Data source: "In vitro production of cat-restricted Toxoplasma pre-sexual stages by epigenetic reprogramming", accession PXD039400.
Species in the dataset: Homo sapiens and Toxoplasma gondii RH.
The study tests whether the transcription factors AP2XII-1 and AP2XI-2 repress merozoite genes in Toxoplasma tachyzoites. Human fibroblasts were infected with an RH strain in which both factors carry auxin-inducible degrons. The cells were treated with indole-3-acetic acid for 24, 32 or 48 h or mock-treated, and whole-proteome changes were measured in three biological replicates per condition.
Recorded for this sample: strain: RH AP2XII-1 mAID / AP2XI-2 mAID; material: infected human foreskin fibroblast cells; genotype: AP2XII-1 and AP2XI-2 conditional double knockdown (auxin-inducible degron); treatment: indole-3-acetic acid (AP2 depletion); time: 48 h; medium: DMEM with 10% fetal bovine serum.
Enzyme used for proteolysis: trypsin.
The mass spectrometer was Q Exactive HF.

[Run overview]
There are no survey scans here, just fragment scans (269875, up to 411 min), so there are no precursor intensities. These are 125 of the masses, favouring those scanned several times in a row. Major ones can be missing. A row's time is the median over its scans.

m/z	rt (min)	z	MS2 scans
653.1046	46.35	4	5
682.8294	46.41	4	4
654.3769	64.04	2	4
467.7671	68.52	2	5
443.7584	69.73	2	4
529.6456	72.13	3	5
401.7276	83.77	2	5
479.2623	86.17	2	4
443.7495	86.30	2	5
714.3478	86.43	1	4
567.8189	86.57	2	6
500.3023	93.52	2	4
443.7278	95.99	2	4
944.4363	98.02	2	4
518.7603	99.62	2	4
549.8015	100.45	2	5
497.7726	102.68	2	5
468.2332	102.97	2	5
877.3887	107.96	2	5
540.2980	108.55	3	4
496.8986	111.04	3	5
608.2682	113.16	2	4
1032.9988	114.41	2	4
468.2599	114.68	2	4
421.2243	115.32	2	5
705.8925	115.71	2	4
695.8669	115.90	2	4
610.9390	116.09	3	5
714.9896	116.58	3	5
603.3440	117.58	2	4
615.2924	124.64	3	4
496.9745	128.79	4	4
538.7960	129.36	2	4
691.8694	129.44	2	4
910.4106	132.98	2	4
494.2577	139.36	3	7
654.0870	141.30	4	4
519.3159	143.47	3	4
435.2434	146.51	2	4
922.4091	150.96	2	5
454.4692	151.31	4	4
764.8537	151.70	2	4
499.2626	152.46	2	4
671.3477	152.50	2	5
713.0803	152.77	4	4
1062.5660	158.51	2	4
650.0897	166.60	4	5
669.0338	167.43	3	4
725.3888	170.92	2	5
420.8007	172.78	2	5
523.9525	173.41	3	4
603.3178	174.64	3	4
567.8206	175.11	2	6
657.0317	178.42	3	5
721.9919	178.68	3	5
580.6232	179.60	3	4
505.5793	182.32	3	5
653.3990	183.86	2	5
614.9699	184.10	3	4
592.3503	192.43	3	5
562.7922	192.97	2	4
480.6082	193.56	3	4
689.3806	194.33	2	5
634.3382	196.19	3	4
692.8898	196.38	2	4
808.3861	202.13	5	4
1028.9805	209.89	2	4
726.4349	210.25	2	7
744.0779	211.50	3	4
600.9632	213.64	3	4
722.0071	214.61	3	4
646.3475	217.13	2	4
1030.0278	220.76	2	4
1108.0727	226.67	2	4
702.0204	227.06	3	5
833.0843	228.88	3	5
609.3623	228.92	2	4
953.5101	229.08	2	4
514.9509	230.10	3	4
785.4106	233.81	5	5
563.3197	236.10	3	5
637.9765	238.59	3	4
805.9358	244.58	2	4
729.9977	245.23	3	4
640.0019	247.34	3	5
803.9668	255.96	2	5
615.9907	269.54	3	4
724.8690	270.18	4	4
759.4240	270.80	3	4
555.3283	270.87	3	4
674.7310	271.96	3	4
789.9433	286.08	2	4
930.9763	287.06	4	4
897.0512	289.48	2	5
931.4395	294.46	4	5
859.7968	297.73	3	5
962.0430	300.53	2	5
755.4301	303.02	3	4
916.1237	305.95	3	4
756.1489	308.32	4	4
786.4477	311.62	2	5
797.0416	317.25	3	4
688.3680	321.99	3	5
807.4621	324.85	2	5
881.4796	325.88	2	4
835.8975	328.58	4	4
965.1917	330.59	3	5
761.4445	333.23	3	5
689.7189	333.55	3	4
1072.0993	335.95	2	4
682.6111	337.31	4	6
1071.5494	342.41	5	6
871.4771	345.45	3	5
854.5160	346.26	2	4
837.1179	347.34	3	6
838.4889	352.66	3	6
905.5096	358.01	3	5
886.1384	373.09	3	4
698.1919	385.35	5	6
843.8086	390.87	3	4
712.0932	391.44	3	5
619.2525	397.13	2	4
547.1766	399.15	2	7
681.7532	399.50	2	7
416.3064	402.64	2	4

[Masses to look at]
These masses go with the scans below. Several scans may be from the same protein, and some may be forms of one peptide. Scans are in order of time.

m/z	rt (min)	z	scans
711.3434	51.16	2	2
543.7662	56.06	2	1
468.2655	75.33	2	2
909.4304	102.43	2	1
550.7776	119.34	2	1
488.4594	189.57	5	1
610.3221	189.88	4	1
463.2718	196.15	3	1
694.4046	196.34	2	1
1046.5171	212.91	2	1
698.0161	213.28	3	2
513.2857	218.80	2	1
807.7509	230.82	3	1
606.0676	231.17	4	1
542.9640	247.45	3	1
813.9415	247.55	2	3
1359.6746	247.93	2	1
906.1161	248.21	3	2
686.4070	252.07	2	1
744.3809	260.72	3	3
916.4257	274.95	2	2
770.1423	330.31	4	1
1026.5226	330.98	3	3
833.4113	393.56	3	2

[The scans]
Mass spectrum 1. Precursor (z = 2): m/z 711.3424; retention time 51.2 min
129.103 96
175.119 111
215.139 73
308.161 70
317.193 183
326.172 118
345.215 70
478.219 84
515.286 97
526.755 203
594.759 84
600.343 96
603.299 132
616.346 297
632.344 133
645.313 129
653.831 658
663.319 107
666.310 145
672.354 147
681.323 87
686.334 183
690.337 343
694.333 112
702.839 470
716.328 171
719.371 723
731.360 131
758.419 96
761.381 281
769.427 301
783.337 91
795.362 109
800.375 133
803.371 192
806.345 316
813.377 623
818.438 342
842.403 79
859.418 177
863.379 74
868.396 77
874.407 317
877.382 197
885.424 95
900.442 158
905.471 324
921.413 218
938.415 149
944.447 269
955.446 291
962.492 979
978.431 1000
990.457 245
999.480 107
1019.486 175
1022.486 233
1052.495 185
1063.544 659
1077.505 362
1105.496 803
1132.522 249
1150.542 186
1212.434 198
Peaks accounted for: 175.119: y1 +R, 317.193: y3 +AA, 616.346: y6 +AID, 731.360: y7 +D, 859.418: y8 +Q, 1022.486: y9 +Y, 1150.542: y10 +Q, 653.831: y11^2 +R, 806.345: b6, 877.382: b7 +A, 990.457: b8 +I, 1105.496: b9 +D, 842.403: y8-NH3, 1132.522: y10-H2O, 645.313: y11-NH3^2, 1077.505: a9, 702.839: p-NH3^2
ID: DRQYQDAIDAAR
Match confidence: very strong

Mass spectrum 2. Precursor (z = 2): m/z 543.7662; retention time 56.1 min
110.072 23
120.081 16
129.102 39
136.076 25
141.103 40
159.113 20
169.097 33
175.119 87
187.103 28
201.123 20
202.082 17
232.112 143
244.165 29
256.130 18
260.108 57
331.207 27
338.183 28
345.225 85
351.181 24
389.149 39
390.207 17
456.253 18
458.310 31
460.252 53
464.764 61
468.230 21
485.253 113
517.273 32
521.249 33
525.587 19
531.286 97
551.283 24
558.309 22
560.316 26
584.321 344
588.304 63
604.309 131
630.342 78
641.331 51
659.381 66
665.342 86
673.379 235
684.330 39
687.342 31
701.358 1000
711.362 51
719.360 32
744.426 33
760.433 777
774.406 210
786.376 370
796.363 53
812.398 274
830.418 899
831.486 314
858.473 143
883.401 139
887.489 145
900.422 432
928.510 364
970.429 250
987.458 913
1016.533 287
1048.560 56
Peaks accounted for: 175.119: y1 +R, 338.183: y2 +Y, 485.253: y3 +F, 584.321: y4 +V, 786.376: y6 +SD, 900.422: y7 +N, 987.458: y8 +S, 468.230: y3-NH3, 883.401: y7-NH3, 970.429: y8-NH3, 169.097: b2-H2O, 159.113: a2, 120.081: Imm-F, 136.076: Imm-Y
ID: VSNSDVFYR
Match confidence: very strong

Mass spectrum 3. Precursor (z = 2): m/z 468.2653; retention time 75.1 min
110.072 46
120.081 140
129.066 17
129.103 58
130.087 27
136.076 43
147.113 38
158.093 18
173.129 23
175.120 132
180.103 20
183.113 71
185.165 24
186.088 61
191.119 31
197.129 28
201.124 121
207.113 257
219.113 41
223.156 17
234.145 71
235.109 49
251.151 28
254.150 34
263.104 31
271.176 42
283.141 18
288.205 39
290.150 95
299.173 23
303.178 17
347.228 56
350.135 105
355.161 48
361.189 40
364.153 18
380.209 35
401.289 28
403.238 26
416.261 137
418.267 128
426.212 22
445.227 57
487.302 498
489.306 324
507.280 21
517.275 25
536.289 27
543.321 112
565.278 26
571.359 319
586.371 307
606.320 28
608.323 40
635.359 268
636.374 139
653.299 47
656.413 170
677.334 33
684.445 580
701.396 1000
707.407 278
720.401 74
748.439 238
Peaks accounted for: 147.113: y1 +K, 234.145: y2 +S, 347.228: y3 +L, 418.267: y4 +A, 489.306: y5 +A, 636.374: y6 +F, 707.407: y7 +A, 129.103: y1-H2O, 130.087: y1-NH3, 201.124: a2, 120.081: Imm-F
ID: EVAFAALSK
Match confidence: very strong

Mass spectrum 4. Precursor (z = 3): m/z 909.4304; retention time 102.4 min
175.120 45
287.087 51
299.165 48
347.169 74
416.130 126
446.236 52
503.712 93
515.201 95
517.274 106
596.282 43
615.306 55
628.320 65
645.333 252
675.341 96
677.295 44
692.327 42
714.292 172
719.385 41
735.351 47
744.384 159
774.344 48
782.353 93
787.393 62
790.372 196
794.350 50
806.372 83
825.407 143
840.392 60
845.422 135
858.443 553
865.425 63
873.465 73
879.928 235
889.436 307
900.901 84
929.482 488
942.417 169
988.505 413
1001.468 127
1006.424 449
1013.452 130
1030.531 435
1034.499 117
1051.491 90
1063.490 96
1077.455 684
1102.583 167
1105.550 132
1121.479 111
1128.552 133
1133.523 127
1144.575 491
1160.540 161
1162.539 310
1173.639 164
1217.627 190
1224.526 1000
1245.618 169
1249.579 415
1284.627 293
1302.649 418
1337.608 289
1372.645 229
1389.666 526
Peaks accounted for: 175.120: y1 +R, 347.169: y3 +GD, 446.236: y4 +V, 517.274: y5 +A, 645.333: y6 +Q, 858.443: y8 +NV, 929.482: y9 +A, 1030.531: y10 +T, 1144.575: y11 +N, 1245.618: y12 +T, 1302.649: y13 +G, 1389.666: y14 +S, 615.306: b5, 1006.424: b8 +EM(ox)D, 503.712: b8^2, 1077.455: b9 +A, 1224.526: b10 +F, 1337.608: b11 +L, 1284.627: y13-H2O, 1372.645: y14-NH3, 942.417: b8-CH4SO, 1013.452: b9-CH4SO
ID: TDRLEEM(ox)DAFLSGTNTANVQAVGDR
Match confidence: very strong

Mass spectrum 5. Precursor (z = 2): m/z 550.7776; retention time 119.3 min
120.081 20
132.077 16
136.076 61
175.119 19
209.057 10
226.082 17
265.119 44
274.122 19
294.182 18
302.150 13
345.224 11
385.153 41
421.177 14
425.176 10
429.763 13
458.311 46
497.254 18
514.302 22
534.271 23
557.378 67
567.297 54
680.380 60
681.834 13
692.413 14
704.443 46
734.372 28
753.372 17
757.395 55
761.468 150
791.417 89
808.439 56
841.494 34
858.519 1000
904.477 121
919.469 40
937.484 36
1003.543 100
Peaks accounted for: 294.182: y2 +FK, 567.297: y4 +C(cam)L, 680.380: y5 +L, 808.439: y6 +Q, 937.484: y7 +E, 421.177: b3 +YEQ, 791.417: y6-NH3, 919.469: y7-H2O, 265.119: a2, 120.081: Imm-F, 136.076: Imm-Y
ID: YEQLC(cam)LFK
Match confidence: very strong
Probable second peptide in the scan: NQPGFVLLGR, 2+, precursor 550.82. Ions: 175.119: y1, 345.224: y3, 458.311: y4, 557.378: y5, 704.443: y6, 761.468: y7, 858.519: y8

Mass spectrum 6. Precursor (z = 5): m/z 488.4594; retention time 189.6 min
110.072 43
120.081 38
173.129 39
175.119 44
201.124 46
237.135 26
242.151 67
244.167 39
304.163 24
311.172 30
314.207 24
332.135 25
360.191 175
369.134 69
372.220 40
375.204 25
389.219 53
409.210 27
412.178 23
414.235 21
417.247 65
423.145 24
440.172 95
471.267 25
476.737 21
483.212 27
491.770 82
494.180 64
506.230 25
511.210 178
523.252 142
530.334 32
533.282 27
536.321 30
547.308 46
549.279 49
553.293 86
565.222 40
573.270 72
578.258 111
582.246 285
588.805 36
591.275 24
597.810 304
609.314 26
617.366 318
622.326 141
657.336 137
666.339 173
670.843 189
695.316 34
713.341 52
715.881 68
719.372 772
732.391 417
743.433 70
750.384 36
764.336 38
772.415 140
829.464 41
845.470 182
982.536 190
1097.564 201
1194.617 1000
Peaks accounted for: 175.119: y1 +R, 304.163: y2 +E, 417.247: y3 +I, 530.334: y4 +L, 617.366: y5 +S, 732.391: y6 +D, 845.470: y7 +L, 982.536: y8 +H, 491.770: y8^2, 1097.564: y9 +D, 549.279: y9^2, 1194.617: y10 +P, 597.810: y10^2, 666.339: y11^2 +H, 715.881: y12^2 +V, 772.415: y13^2 +I, 369.134: b3 +C(cam)AH, 440.172: b4 +A, 511.210: b5 +A, 582.246: b6 +A, 414.235: y7-H2O^2, 588.805: y10-H2O^2, 657.336: y11-H2O^2, 412.178: a4, 483.212: a5, 173.129: int. LS-CO, 201.124: int. LS, 237.135: int. VH, 314.207: int. LSL, 578.258: int. PDHLD, 110.072: Imm-H
ID: C(cam)AHAAALSLIVHPDHLDSLIER
Match confidence: very strong

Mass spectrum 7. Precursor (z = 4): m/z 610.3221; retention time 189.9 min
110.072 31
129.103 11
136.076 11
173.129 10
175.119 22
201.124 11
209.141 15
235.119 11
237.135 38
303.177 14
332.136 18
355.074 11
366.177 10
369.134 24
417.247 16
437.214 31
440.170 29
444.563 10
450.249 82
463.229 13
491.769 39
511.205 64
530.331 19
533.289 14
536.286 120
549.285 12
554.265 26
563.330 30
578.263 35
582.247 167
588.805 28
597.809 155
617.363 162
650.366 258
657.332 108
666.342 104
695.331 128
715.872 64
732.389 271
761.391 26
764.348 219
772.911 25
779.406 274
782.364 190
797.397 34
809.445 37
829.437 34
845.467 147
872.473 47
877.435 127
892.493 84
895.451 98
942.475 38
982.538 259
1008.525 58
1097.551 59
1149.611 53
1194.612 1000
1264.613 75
Same neutral mass as scan 6, at another charge and at about the same time. The peaks in common include that scan's y8, y8^2, y9, y9^2, y10, y10^2, y11^2 and y12^2.
Peaks accounted for: 175.119: y1 +R, 417.247: y3 +IE, 530.331: y4 +L, 617.363: y5 +S, 732.389: y6 +D, 845.467: y7 +L, 982.538: y8 +H, 491.769: y8^2, 1097.551: y9 +D, 549.285: y9^2, 1194.612: y10 +P, 597.809: y10^2, 666.342: y11^2 +H, 444.563: y11^3, 715.872: y12^2 +V, 872.473: y15^2 +SLI, 369.134: b3 +C(cam)AH, 440.170: b4 +A, 511.205: b5 +A, 582.247: b6 +A, 695.331: b7 +L, 782.364: b8 +S, 895.451: b9 +L, 1008.525: b10 +I, 797.397: b15^2, 588.805: y10-H2O^2, 657.332: y11-H2O^2, 764.348: b8-H2O, 877.435: b9-H2O, 173.129: int. LS-CO, 201.124: int. LS, 235.119: int. HP, 366.177: int. DHL, 463.229: int. PDHL, 110.072: Imm-H
ID: C(cam)AHAAALSLIVHPDHLDSLIER
Match confidence: very strong
Probable second peptide in the scan: HVAEVLEYTKDEQLESLFQR, 4+, precursor 609.31. Ions: 237.135: b2, 303.177: y2, 437.214: b4, 450.249: y3, 536.286: b5, 563.330: y4, 650.366: y5, 779.406: y6, 892.493: y7, 1264.613: y10

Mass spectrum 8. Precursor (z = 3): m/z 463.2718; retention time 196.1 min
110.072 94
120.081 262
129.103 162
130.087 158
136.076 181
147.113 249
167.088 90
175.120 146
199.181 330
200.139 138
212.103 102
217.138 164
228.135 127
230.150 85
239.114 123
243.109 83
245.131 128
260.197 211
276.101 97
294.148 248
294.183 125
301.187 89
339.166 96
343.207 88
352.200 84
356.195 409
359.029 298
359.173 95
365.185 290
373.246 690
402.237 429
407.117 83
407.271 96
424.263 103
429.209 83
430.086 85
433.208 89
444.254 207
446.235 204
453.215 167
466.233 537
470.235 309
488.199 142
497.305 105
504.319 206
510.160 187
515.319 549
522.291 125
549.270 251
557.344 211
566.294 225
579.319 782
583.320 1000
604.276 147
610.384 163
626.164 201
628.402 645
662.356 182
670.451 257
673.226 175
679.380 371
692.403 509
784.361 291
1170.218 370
Peaks accounted for: 147.113: y1 +K, 294.148: y2 +M(ox), 365.185: y3 +A, 466.233: y4 +T, 579.319: y5 +L, 692.403: y6 +I, 228.135: b2 +NL, 356.195: b3 +Q, 470.235: b4 +N, 583.320: b5 +L, 129.103: y1-H2O, 130.087: y1-NH3, 230.150: y2-CH4SO, 301.187: y3-CH4SO, 402.237: y4-CH4SO, 515.319: y5-CH4SO, 628.402: y6-CH4SO, 339.166: b3-NH3, 453.215: b4-NH3, 566.294: b5-NH3, 679.380: b6-NH3, 200.139: a2
ID: NLQNLLILTAM(ox)K
Match confidence: very strong

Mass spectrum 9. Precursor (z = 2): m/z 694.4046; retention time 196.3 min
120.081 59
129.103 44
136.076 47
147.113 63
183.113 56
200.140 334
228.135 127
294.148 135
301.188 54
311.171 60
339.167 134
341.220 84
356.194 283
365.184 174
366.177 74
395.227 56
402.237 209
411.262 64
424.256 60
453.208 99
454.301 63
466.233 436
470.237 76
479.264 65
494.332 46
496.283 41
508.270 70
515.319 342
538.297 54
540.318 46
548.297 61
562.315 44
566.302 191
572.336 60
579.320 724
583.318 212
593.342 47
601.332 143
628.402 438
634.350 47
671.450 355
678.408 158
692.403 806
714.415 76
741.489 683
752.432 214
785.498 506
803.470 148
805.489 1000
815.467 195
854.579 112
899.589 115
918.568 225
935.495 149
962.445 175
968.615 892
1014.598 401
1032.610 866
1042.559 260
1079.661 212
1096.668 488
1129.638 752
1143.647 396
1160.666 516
Same neutral mass as scan 8, in a different charge state and at about the same time. Recurring here: scan 8's b4, b5, y1, y2, y3, y4, y5 and y6.
Peaks accounted for: 147.113: y1 +K, 294.148: y2 +M(ox), 365.184: y3 +A, 466.233: y4 +T, 579.320: y5 +L, 692.403: y6 +I, 805.489: y7 +L, 918.568: y8 +L, 1032.610: y9 +N, 1160.666: y10 +Q, 228.135: b2 +NL, 356.194: b3 +Q, 470.237: b4 +N, 583.318: b5 +L, 129.103: y1-H2O, 301.188: y3-CH4SO, 402.237: y4-CH4SO, 515.319: y5-CH4SO, 628.402: y6-CH4SO, 741.489: y7-CH4SO, 968.615: y9-CH4SO, 1014.598: y9-H2O, 1096.668: y10-CH4SO, 1143.647: y10-NH3, 572.336: y10-NH3^2, 339.167: b3-NH3, 453.208: b4-NH3, 566.302: b5-NH3, 200.140: a2, 341.220: int. NLL, 454.301: int. NLLI
ID: NLQNLLILTAM(ox)K
Match confidence: very strong

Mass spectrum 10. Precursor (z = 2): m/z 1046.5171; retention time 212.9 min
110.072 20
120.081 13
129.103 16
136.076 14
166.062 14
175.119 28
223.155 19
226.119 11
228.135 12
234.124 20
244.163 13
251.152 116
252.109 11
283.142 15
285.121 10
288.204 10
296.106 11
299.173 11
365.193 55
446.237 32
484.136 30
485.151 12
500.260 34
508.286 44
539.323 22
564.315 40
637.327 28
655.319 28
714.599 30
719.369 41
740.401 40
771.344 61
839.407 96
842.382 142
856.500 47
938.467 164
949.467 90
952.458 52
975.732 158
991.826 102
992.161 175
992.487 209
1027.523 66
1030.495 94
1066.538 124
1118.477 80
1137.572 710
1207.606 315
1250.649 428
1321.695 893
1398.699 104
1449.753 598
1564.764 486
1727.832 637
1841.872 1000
Peaks accounted for: 175.119: y1 +R, 288.204: y2 +L, 508.286: y4 +YG, 637.327: y5 +E, 839.407: y7 +AM, 938.467: y8 +V, 1066.538: y9 +Q, 1137.572: y10 +A, 1250.649: y11 +I, 1321.695: y12 +A, 1449.753: y14 +GA, 1564.764: y15 +D, 1727.832: y16 +Y, 1841.872: y17 +N, 251.152: b2 +LH, 365.193: b3 +N, 771.344: b7, 842.382: b8 +A, 223.155: a2, 228.135: int. QV, 252.109: int. HN, 299.173: int. AQV, 110.072: Imm-H, 136.076: Imm-Y
ID: LHNYDGAAIAQVAMEYGLR
Match confidence: very strong

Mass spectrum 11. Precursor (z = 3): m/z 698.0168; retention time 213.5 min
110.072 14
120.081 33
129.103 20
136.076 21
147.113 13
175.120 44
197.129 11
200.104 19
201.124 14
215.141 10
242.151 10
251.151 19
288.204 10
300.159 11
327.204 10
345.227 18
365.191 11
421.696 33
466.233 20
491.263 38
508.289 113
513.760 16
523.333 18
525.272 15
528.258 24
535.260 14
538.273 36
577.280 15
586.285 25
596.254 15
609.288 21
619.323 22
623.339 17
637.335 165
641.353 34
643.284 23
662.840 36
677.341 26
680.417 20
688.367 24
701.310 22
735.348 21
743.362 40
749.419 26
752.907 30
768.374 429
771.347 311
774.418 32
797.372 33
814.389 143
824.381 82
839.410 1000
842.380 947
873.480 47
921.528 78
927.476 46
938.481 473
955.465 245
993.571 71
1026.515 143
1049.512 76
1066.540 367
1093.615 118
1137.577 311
Same neutral mass as scan 10, at another charge. The peaks in common include scan 10's y1, y2, y4, y5, y7, y8, y9 and y10.
Peaks accounted for: 175.120: y1 +R, 288.204: y2 +L, 345.227: y3 +G, 508.289: y4 +Y, 637.335: y5 +E, 768.374: y6 +M, 839.410: y7 +A, 938.481: y8 +V, 1066.540: y9 +Q, 1137.577: y10 +A, 251.151: b2 +LH, 365.191: b3 +N, 528.258: b4 +Y, 643.284: b5 +D, 771.347: b7 +GA, 842.380: b8 +A, 421.696: b8^2, 955.465: b9 +I, 1026.515: b10 +A, 513.760: b10^2, 662.840: b13^2 +QVA, 491.263: y4-NH3, 619.323: y5-H2O, 1049.512: y9-NH3, 824.381: b8-H2O, 814.389: a8, 927.476: a9, 200.104: int. AQ, 327.204: int. AAIA, 110.072: Imm-H, 136.076: Imm-Y
ID: LHNYDGAAIAQVAMEYGLR
Match confidence: very strong

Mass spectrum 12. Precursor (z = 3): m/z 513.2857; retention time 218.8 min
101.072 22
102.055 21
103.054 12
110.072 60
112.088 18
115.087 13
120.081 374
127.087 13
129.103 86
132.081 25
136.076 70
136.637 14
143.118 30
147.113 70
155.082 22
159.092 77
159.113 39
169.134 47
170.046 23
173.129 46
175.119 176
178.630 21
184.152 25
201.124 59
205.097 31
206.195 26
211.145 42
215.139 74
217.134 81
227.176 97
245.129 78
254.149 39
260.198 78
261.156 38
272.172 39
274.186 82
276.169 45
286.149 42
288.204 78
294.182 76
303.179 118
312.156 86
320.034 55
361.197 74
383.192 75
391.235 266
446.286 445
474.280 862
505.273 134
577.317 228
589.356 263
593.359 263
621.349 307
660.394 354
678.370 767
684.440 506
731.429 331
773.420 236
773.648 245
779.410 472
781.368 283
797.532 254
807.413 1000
Peaks accounted for: 147.113: y1 +K, 260.198: y2 +L, 589.356: y5 +DTL, 660.394: y6 +A, 731.429: y7 +A, 361.197: b3 +RFG, 474.280: b4 +L, 621.349: b5 +F, 678.370: b6 +G, 807.413: b7 +E, 129.103: y1-H2O, 178.630: y3-NH3^2, 446.286: a4, 593.359: a5, 205.097: int. FG, 215.139: int. TL, 227.176: int. LL, 102.055: Imm-E, 112.088: Imm-R-NH3, 120.081: Imm-F
ID: RFGLFGEAADTLLK
Match confidence: very strong

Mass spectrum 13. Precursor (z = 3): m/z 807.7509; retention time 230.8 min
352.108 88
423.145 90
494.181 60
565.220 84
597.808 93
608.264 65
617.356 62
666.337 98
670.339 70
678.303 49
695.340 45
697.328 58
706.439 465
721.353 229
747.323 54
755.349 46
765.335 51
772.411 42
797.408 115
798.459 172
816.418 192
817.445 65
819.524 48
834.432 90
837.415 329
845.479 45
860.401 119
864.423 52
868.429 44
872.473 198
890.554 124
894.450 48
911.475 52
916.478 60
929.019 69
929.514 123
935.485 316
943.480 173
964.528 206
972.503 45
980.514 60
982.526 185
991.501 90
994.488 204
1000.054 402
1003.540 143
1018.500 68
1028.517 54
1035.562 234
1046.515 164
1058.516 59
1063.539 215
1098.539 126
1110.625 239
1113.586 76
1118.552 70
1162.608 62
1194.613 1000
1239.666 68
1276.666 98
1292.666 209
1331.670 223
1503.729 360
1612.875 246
Relative to scan 7, the neutral mass is about 17.03 Da lighter. Recurring here: that scan's y5, y7, y8, y10, y10^2, y11^2 and y15^2. Moved by the same mass: that scan's b3 to 352.108, b4 to 423.145, b5 to 494.181, b6 to 565.220, b7 to 678.303.
Peaks accounted for: 617.356: y5, 845.479: y7 +LD, 982.526: y8 +H, 1194.613: y10 +PD, 597.808: y10^2, 1331.670: y11 +H, 666.337: y11^2, 772.411: y13^2 +IV, 872.473: y15^2 +SL, 929.019: y16^2 +L, 964.528: y17^2 +A, 1000.054: y18^2 +A, 1035.562: y19^2 +A, 352.108: b3 +C(pyrocam)AH, 423.145: b4 +A, 494.181: b5 +A, 565.220: b6 +A, 678.303: b7 +L, 765.335: b8 +S, 991.501: b10 +LI, 747.323: b8-H2O, 860.401: b9-H2O, 929.514: y16^2 iso1
ID: C(pyrocam)AHAAALSLIVHPDHLDSLIER
Match confidence: moderate

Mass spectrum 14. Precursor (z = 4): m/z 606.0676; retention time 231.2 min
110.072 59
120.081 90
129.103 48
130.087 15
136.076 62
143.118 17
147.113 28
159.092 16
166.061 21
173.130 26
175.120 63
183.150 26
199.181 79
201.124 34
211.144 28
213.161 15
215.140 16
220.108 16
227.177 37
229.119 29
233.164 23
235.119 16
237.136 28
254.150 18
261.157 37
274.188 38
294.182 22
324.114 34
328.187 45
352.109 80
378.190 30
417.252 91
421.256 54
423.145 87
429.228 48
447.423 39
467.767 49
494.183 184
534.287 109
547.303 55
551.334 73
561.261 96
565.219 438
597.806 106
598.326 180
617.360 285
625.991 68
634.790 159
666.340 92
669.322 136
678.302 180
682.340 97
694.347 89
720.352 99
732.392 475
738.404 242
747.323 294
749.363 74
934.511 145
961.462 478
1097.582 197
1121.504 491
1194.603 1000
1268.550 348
Against scan 7, this peptide measures about 17.02 Da lighter. Shared peaks include scan 7's y1, y3, y5, y6, y10, y10^2 and y11^2. Moved by the same mass: that scan's b3 to 352.109, b4 to 423.145, b5 to 494.183, b6 to 565.219, b7 to 678.302.
Peaks accounted for: 175.120: y1 +R, 417.252: y3 +IE, 617.360: y5 +SL, 732.392: y6 +D, 328.187: y8^3 +HL, 1194.603: y10 +PD, 597.806: y10^2, 666.340: y11^2 +H, 352.109: b3 +C(pyrocam)AH, 423.145: b4 +A, 494.183: b5 +A, 565.219: b6 +A, 678.302: b7 +L, 720.352: b14^2, 747.323: b8-H2O, 324.114: a3, 173.130: int. LS-CO, 199.181: int. LI-CO, 201.124: int. LS, 213.161: int. IV, 227.177: int. LI, 229.119: int. LD, 235.119: int. HP, 237.136: int. VH, 110.072: Imm-H
ID: C(pyrocam)AHAAALSLIVHPDHLDSLIER
Match confidence: moderate

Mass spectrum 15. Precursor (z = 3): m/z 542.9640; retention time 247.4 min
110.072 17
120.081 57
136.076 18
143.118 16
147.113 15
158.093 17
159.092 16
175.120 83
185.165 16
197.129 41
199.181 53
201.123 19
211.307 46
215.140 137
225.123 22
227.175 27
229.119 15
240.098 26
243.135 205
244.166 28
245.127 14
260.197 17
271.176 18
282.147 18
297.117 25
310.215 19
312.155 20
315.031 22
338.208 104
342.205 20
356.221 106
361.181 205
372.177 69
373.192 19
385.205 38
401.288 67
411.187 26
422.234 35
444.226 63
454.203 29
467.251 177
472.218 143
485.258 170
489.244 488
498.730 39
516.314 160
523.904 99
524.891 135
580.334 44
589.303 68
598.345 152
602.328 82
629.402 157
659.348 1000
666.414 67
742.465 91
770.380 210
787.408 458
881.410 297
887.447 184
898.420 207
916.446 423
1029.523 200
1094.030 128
Peaks accounted for: 175.120: y1 +R, 361.181: y3 +GE, 489.244: y4 +Q, 245.127: y4^2, 602.328: y5 +L, 659.348: y6 +G, 787.408: y7 +Q, 916.446: y8 +E, 1029.523: y9 +L, 243.135: b2 +EL, 356.221: b3 +I, 485.258: b4 +E, 598.345: b5 +L, 158.093: y1-NH3, 472.218: y4-NH3, 770.380: y7-NH3, 385.205: y7-H2O^2, 225.123: b2-H2O, 338.208: b3-H2O, 467.251: b4-H2O, 580.334: b5-H2O, 215.140: a2, 199.181: int. LI-CO, 227.175: int. LI
ID: ELIELLEQGLQGER
Match confidence: very strong

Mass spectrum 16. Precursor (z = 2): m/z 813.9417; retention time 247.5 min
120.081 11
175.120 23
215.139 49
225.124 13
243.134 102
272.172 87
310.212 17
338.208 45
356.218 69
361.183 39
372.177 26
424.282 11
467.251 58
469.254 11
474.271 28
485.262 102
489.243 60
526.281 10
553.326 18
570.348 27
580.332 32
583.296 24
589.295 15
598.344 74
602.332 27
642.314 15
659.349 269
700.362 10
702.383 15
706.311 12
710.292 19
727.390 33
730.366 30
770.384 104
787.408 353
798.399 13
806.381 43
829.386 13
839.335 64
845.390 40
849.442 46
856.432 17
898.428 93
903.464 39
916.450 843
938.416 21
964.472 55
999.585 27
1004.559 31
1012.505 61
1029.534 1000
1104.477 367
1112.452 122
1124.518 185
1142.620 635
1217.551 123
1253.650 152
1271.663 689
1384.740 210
Same neutral mass as scan 15, at another charge and at about the same time. Recurring here: scan 15's y1, y3, y4, y5, y6, y7, y8 and y9.
Peaks accounted for: 175.120: y1 +R, 361.183: y3 +GE, 489.243: y4 +Q, 602.332: y5 +L, 659.349: y6 +G, 787.408: y7 +Q, 916.450: y8 +E, 1029.534: y9 +L, 1142.620: y10 +L, 1271.663: y11 +E, 1384.740: y12 +I, 243.134: b2 +EL, 356.218: b3 +I, 485.262: b4 +E, 598.344: b5 +L, 770.384: y7-NH3, 1012.505: y9-NH3, 1253.650: y11-H2O, 225.124: b2-H2O, 338.208: b3-H2O, 467.251: b4-H2O, 580.332: b5-H2O, 215.139: a2, 570.348: a5
ID: ELIELLEQGLQGER
Match confidence: very strong

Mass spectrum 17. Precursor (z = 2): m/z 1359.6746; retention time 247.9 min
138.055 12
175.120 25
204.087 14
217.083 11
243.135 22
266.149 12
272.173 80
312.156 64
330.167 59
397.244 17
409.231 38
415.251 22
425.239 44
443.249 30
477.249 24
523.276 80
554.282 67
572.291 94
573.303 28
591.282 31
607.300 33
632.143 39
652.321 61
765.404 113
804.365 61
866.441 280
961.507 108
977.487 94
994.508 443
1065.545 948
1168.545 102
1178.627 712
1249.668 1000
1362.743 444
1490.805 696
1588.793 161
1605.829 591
Peaks accounted for: 175.120: y1 +R, 272.173: y2 +P, 409.231: y3 +H, 523.276: y4 +N, 652.321: y5 +E, 765.404: y6 +L, 866.441: y7 +T, 994.508: y8 +Q, 1065.545: y9 +A, 1178.627: y10 +L, 1249.668: y11 +A, 1362.743: y12 +L, 1490.805: y13 +Q, 1605.829: y14 +D, 217.083: b2 +ES, 330.167: b3 +I, 443.249: b4 +L, 572.291: b5 +E, 977.487: y8-NH3, 1588.793: y14-NH3, 312.156: b3-H2O, 425.239: b4-H2O, 554.282: b5-H2O, 243.135: int. LE
ID: ESILEYDNFDQLALAQTLENHPR selected as M+2
Match confidence: very strong

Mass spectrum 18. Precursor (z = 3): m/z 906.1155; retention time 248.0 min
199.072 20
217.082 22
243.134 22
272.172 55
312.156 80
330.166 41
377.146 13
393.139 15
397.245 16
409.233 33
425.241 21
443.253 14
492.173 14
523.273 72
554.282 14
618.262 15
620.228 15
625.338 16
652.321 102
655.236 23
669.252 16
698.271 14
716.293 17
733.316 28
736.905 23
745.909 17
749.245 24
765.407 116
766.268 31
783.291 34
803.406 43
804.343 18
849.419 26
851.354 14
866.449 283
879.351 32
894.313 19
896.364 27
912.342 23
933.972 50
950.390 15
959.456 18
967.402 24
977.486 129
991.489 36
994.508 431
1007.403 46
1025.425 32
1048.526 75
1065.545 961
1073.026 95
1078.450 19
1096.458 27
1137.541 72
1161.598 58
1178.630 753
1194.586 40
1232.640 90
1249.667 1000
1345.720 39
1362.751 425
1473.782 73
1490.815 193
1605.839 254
Peaks accounted for: 272.172: y2 +PR, 409.233: y3 +H, 523.273: y4 +N, 652.321: y5 +E, 765.407: y6 +L, 866.449: y7 +T, 994.508: y8 +Q, 1065.545: y9 +A, 1178.630: y10 +L, 1249.667: y11 +A, 625.338: y11^2, 1362.751: y12 +L, 1490.815: y13 +Q, 745.909: y13^2, 1605.839: y14 +D, 933.972: y16^2 +NF, 991.489: y17^2 +D, 1073.026: y18^2 +Y, 1137.541: y19^2 +E, 217.082: b2 +ES, 330.166: b3 +I, 443.253: b4 +L, 849.419: y7-NH3, 977.486: y8-NH3, 1048.526: y9-NH3, 1161.598: y10-NH3, 1232.640: y11-NH3, 1345.720: y12-NH3, 1473.782: y13-NH3, 736.905: y13-H2O^2, 199.072: b2-H2O, 312.156: b3-H2O, 425.241: b4-H2O, 554.282: b5-H2O, 243.134: int. LE, 377.146: int. DNF, 393.139: int. YDN, 492.173: int. DNFD
ID: ESILEYDNFDQLALAQTLENHPR
Match confidence: very strong

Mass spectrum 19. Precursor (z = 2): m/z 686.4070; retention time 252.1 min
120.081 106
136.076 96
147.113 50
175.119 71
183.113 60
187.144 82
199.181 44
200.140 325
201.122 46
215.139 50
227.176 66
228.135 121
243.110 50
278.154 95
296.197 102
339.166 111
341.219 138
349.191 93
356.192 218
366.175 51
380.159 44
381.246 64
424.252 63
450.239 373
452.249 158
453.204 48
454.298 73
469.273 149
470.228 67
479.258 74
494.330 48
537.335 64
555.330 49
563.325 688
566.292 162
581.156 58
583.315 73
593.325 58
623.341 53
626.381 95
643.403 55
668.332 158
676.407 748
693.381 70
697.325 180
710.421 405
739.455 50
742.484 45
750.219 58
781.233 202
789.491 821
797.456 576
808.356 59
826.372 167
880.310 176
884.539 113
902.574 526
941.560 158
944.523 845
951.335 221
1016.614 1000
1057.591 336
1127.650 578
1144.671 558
Compared with scan 8, the neutral mass is about 15.99 Da lighter. Recurring here: that scan's b2, b3, b5 and y1. Shifted by that mass: that scan's y2 to 278.154, y3 to 349.191, y4 to 450.239, y5 to 563.325, y6 to 676.407.
Peaks accounted for: 147.113: y1 +K, 278.154: y2 +M, 349.191: y3 +A, 450.239: y4 +T, 563.325: y5 +L, 676.407: y6 +I, 789.491: y7 +L, 902.574: y8 +L, 1016.614: y9 +N, 1144.671: y10 +Q, 228.135: b2 +NL, 356.192: b3 +Q, 583.315: b5 +NL, 1127.650: y10-NH3, 339.166: b3-NH3, 453.204: b4-NH3, 566.292: b5-NH3, 200.140: a2, 187.144: int. LT-CO, 199.181: int. LL-CO, 215.139: int. LT, 227.176: int. LL, 243.110: int. QN, 341.219: int. NLL
ID: NLQNLLILTAMK
Match confidence: very strong

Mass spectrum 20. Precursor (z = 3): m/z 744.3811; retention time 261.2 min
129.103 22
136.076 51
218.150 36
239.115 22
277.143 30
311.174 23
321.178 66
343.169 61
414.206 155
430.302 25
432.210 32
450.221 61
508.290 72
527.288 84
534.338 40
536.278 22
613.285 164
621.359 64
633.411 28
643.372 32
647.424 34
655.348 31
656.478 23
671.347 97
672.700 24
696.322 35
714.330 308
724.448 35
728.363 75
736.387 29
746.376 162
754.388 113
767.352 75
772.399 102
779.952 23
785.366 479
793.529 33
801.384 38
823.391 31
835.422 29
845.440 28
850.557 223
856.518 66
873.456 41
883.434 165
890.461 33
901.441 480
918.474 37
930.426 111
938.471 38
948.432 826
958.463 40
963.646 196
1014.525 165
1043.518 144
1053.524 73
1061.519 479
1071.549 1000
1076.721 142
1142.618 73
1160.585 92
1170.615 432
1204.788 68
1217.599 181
Peaks accounted for: 321.178: y3 +SSK, 450.221: y4 +E, 613.285: y5 +Y, 714.330: y6 +T, 785.366: y7 +A, 948.432: y8 +Y, 1061.519: y9 +L, 1160.585: y10 +V, 1217.599: y11 +G, 239.115: b2 +TH, 508.290: b5 +VGL, 671.347: b6 +Y, 772.399: b7 +T, 901.441: b8 +E, 1014.525: b9 +L, 1071.549: b10 +G, 536.278: b10^2, 1170.615: b11 +V, 129.103: y1-H2O, 432.210: y4-H2O, 696.322: y6-H2O, 767.352: y7-H2O, 930.426: y8-H2O, 1043.518: y9-H2O, 938.471: y17-H2O^2, 754.388: b7-H2O, 883.434: b8-H2O, 1053.524: b10-H2O, 1142.618: a11, 136.076: Imm-Y
ID: THVGLYTELGVLYATYESSK
Match confidence: very strong

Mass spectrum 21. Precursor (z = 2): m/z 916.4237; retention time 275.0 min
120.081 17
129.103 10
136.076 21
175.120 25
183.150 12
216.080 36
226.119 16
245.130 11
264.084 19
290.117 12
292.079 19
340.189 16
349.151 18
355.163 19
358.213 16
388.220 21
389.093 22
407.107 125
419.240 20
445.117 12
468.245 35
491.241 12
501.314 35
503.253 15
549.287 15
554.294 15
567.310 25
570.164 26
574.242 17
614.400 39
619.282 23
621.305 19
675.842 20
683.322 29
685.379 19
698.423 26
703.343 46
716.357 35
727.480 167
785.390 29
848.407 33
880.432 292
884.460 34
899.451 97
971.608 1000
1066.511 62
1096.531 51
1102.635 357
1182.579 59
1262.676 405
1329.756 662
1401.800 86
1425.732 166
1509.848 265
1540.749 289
Peaks accounted for: 175.120: y1 +R, 501.314: y4 +QVV, 614.400: y5 +I, 727.480: y6 +L, 971.608: y8 +PF, 1102.635: y9 +M, 1262.676: y10 +C(cam), 1425.732: y11 +Y, 1540.749: y12 +D, 292.079: b2 +C(cam)M, 407.107: b3 +D, 570.164: b4 +Y, 389.093: b3-H2O, 264.084: a2, 245.130: int. PF, 358.213: int. PFL, 698.423: int. PFLIQV, 120.081: Imm-F, 136.076: Imm-Y
ID: C(cam)MDYC(cam)MPFLIQVVR
Match confidence: very strong

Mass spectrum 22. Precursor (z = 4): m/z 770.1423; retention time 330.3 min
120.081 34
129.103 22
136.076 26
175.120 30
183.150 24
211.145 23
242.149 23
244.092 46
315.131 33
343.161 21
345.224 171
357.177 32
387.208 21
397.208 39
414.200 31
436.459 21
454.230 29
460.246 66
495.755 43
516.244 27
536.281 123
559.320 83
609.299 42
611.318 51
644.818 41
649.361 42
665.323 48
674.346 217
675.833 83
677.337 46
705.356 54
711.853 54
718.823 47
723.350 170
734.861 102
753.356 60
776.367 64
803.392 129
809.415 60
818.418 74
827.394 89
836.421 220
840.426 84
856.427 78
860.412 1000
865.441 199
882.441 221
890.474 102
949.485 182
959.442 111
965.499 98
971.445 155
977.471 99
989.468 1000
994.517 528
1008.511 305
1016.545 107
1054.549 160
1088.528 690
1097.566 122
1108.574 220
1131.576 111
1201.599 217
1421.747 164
Peaks accounted for: 175.120: y1 +R, 345.224: y3 +GL, 460.246: y4 +D, 559.320: y5 +V, 674.346: y6 +D, 803.392: y7 +E, 860.412: y8 +G, 989.468: y9 +E, 1088.528: y10 +V, 1201.599: y11 +L, 609.299: b5, 723.350: b6 +N, 836.421: b7 +I, 1008.511: b9 +TA, 611.318: b11^2 +VN, 675.833: b12^2 +E, 882.441: b16^2, 971.445: y9-H2O, 977.471: y18-NH3^2, 818.418: b7-H2O, 495.755: b9-H2O^2, 244.092: int. NE, 315.131: int. NEA, 343.161: int. VNE, 357.177: int. NEL, 414.200: int. AVNE
ID: ETQHLNITAVNEAVNELLVEGEDVDGLR
Match confidence: very strong

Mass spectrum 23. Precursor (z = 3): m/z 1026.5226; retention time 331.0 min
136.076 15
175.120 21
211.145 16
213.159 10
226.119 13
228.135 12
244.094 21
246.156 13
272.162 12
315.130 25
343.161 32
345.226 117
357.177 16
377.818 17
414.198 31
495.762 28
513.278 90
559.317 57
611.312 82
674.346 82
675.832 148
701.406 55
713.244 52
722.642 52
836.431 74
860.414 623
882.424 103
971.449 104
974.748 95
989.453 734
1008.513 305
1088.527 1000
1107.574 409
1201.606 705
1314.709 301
Same neutral mass as scan 22, in a different charge state. Recurring here: scan 22's y1, y3, y5, y6, y8, y9, y10 and y11.
Peaks accounted for: 175.120: y1 +R, 345.226: y3 +GL, 559.317: y5 +VD, 674.346: y6 +D, 860.414: y8 +GE, 989.453: y9 +E, 1088.527: y10 +V, 1201.606: y11 +L, 1314.709: y12 +L, 836.431: b7, 1008.513: b9 +TA, 1107.574: b10 +V, 611.312: b11^2 +N, 675.832: b12^2 +E, 882.424: b16^2, 971.449: y9-H2O, 495.762: b9-H2O^2, 213.159: int. LV, 228.135: int. LN, 244.094: int. NE, 272.162: int. TAV, 315.130: int. NEA, 343.161: int. VNE, 357.177: int. NEL, 414.198: int. AVNE
ID: ETQHLNITAVNEAVNELLVEGEDVDGLR
Match confidence: very strong

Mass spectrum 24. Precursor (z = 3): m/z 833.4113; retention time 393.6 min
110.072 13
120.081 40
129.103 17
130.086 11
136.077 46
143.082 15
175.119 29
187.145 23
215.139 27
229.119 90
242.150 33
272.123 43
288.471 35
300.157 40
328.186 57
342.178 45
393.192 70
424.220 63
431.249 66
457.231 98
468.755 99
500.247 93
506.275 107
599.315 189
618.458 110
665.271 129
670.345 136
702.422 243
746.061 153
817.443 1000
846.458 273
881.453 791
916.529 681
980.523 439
Peaks accounted for: 175.119: y1 +R, 393.192: y3 +M(ox)A, 506.275: y4 +L, 881.453: y7 +DFL, 980.523: y8 +V, 229.119: b2 +EV, 328.186: b3 +V, 457.231: b4 +E, 670.345: b7 +AAA, 916.529: y8-CH4SO, 272.123: int. EAA, 300.157: int. VEA, 120.081: Imm-F, 136.077: Imm-Y
ID: EVVEAAAAEDAYDALVDFLLM(ox)AR
Match confidence: strong

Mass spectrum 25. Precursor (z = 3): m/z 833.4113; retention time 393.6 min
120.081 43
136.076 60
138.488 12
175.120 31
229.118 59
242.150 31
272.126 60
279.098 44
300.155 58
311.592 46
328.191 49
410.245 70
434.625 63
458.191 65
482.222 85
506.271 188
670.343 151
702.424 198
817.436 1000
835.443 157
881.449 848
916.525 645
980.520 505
Same precursor as scan 24 and at about the same time. Recurring here: that scan's b2, b3, b7, y1, y4, y7 and y8.
Peaks accounted for: 175.120: y1 +R, 506.271: y4 +LM(ox)A, 881.449: y7 +DFL, 980.520: y8 +V, 229.118: b2 +EV, 328.191: b3 +V, 670.343: b7, 916.525: y8-CH4SO, 272.126: int. EAA, 279.098: int. YD, 300.155: int. VEA, 120.081: Imm-F, 136.076: Imm-Y
ID: EVVEAAAAEDAYDALVDFLLM(ox)AR
Match confidence: strong

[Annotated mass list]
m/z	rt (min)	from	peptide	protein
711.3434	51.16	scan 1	DRQYQDAIDAAR	Clathrin heavy chain (B9PTE8)
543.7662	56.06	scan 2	VSNSDVFYR	Clathrin heavy chain (B9PTE8)
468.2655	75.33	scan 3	EVAFAALSK	Clathrin heavy chain (B9PTE8)
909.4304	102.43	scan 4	TDRLEEM(ox)DAFLSGTNTANVQAVGDR	Clathrin heavy chain (B9PTE8)
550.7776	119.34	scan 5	YEQLC(cam)LFK	Clathrin heavy chain (B9PTE8)
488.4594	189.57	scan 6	C(cam)AHAAALSLIVHPDHLDSLIER	Clathrin heavy chain (B9PTE8)
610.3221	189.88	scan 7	C(cam)AHAAALSLIVHPDHLDSLIER	Clathrin heavy chain (B9PTE8)
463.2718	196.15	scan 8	NLQNLLILTAM(ox)K	Clathrin heavy chain (B9PTE8)
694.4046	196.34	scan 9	NLQNLLILTAM(ox)K	Clathrin heavy chain (B9PTE8)
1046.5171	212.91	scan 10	LHNYDGAAIAQVAMEYGLR	Clathrin heavy chain (B9PTE8)
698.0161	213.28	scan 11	LHNYDGAAIAQVAMEYGLR	Clathrin heavy chain (B9PTE8)
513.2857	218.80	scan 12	RFGLFGEAADTLLK	Clathrin heavy chain (B9PTE8)
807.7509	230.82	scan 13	C(pyrocam)AHAAALSLIVHPDHLDSLIER (uncertain)	Clathrin heavy chain (B9PTE8), if the peptide is right
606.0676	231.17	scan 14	C(pyrocam)AHAAALSLIVHPDHLDSLIER (uncertain)	Clathrin heavy chain (B9PTE8), if the peptide is right
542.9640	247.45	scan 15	ELIELLEQGLQGER	Clathrin heavy chain (B9PTE8)
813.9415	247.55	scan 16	ELIELLEQGLQGER	Clathrin heavy chain (B9PTE8)
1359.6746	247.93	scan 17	ESILEYDNFDQLALAQTLENHPR selected as M+2	Clathrin heavy chain (B9PTE8)
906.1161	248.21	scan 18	ESILEYDNFDQLALAQTLENHPR	Clathrin heavy chain (B9PTE8)
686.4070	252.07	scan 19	NLQNLLILTAMK	Clathrin heavy chain (B9PTE8)
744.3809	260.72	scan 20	THVGLYTELGVLYATYESSK	Clathrin heavy chain (B9PTE8)
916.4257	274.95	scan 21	C(cam)MDYC(cam)MPFLIQVVR	Clathrin heavy chain (B9PTE8)
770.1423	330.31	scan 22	ETQHLNITAVNEAVNELLVEGEDVDGLR	Clathrin heavy chain (B9PTE8)
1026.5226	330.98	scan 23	ETQHLNITAVNEAVNELLVEGEDVDGLR	Clathrin heavy chain (B9PTE8)
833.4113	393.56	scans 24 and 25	EVVEAAAAEDAYDALVDFLLM(ox)AR	Clathrin heavy chain (B9PTE8)

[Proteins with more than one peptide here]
- Scans 1, 2, 3, 4, 5, 6, 7, 8, 9, 10, 11, 12, 15, 16, 17, 18, 19, 20, 21, 22, 23, 24 and 25: 15 peptides of Clathrin heavy chain (BN1205_084360, B9PTE8, Toxoplasma gondii). These scans cover residues 1055-1066, 1079-1097, 1106-1119, 1176-1198, 1219-1243, 1294-1302, 1307-1370, 1436-1444, 1492-1542, 1569-1580 and 1630-1643 of its 1731 residues. Scans 13 and 14 may belong here too.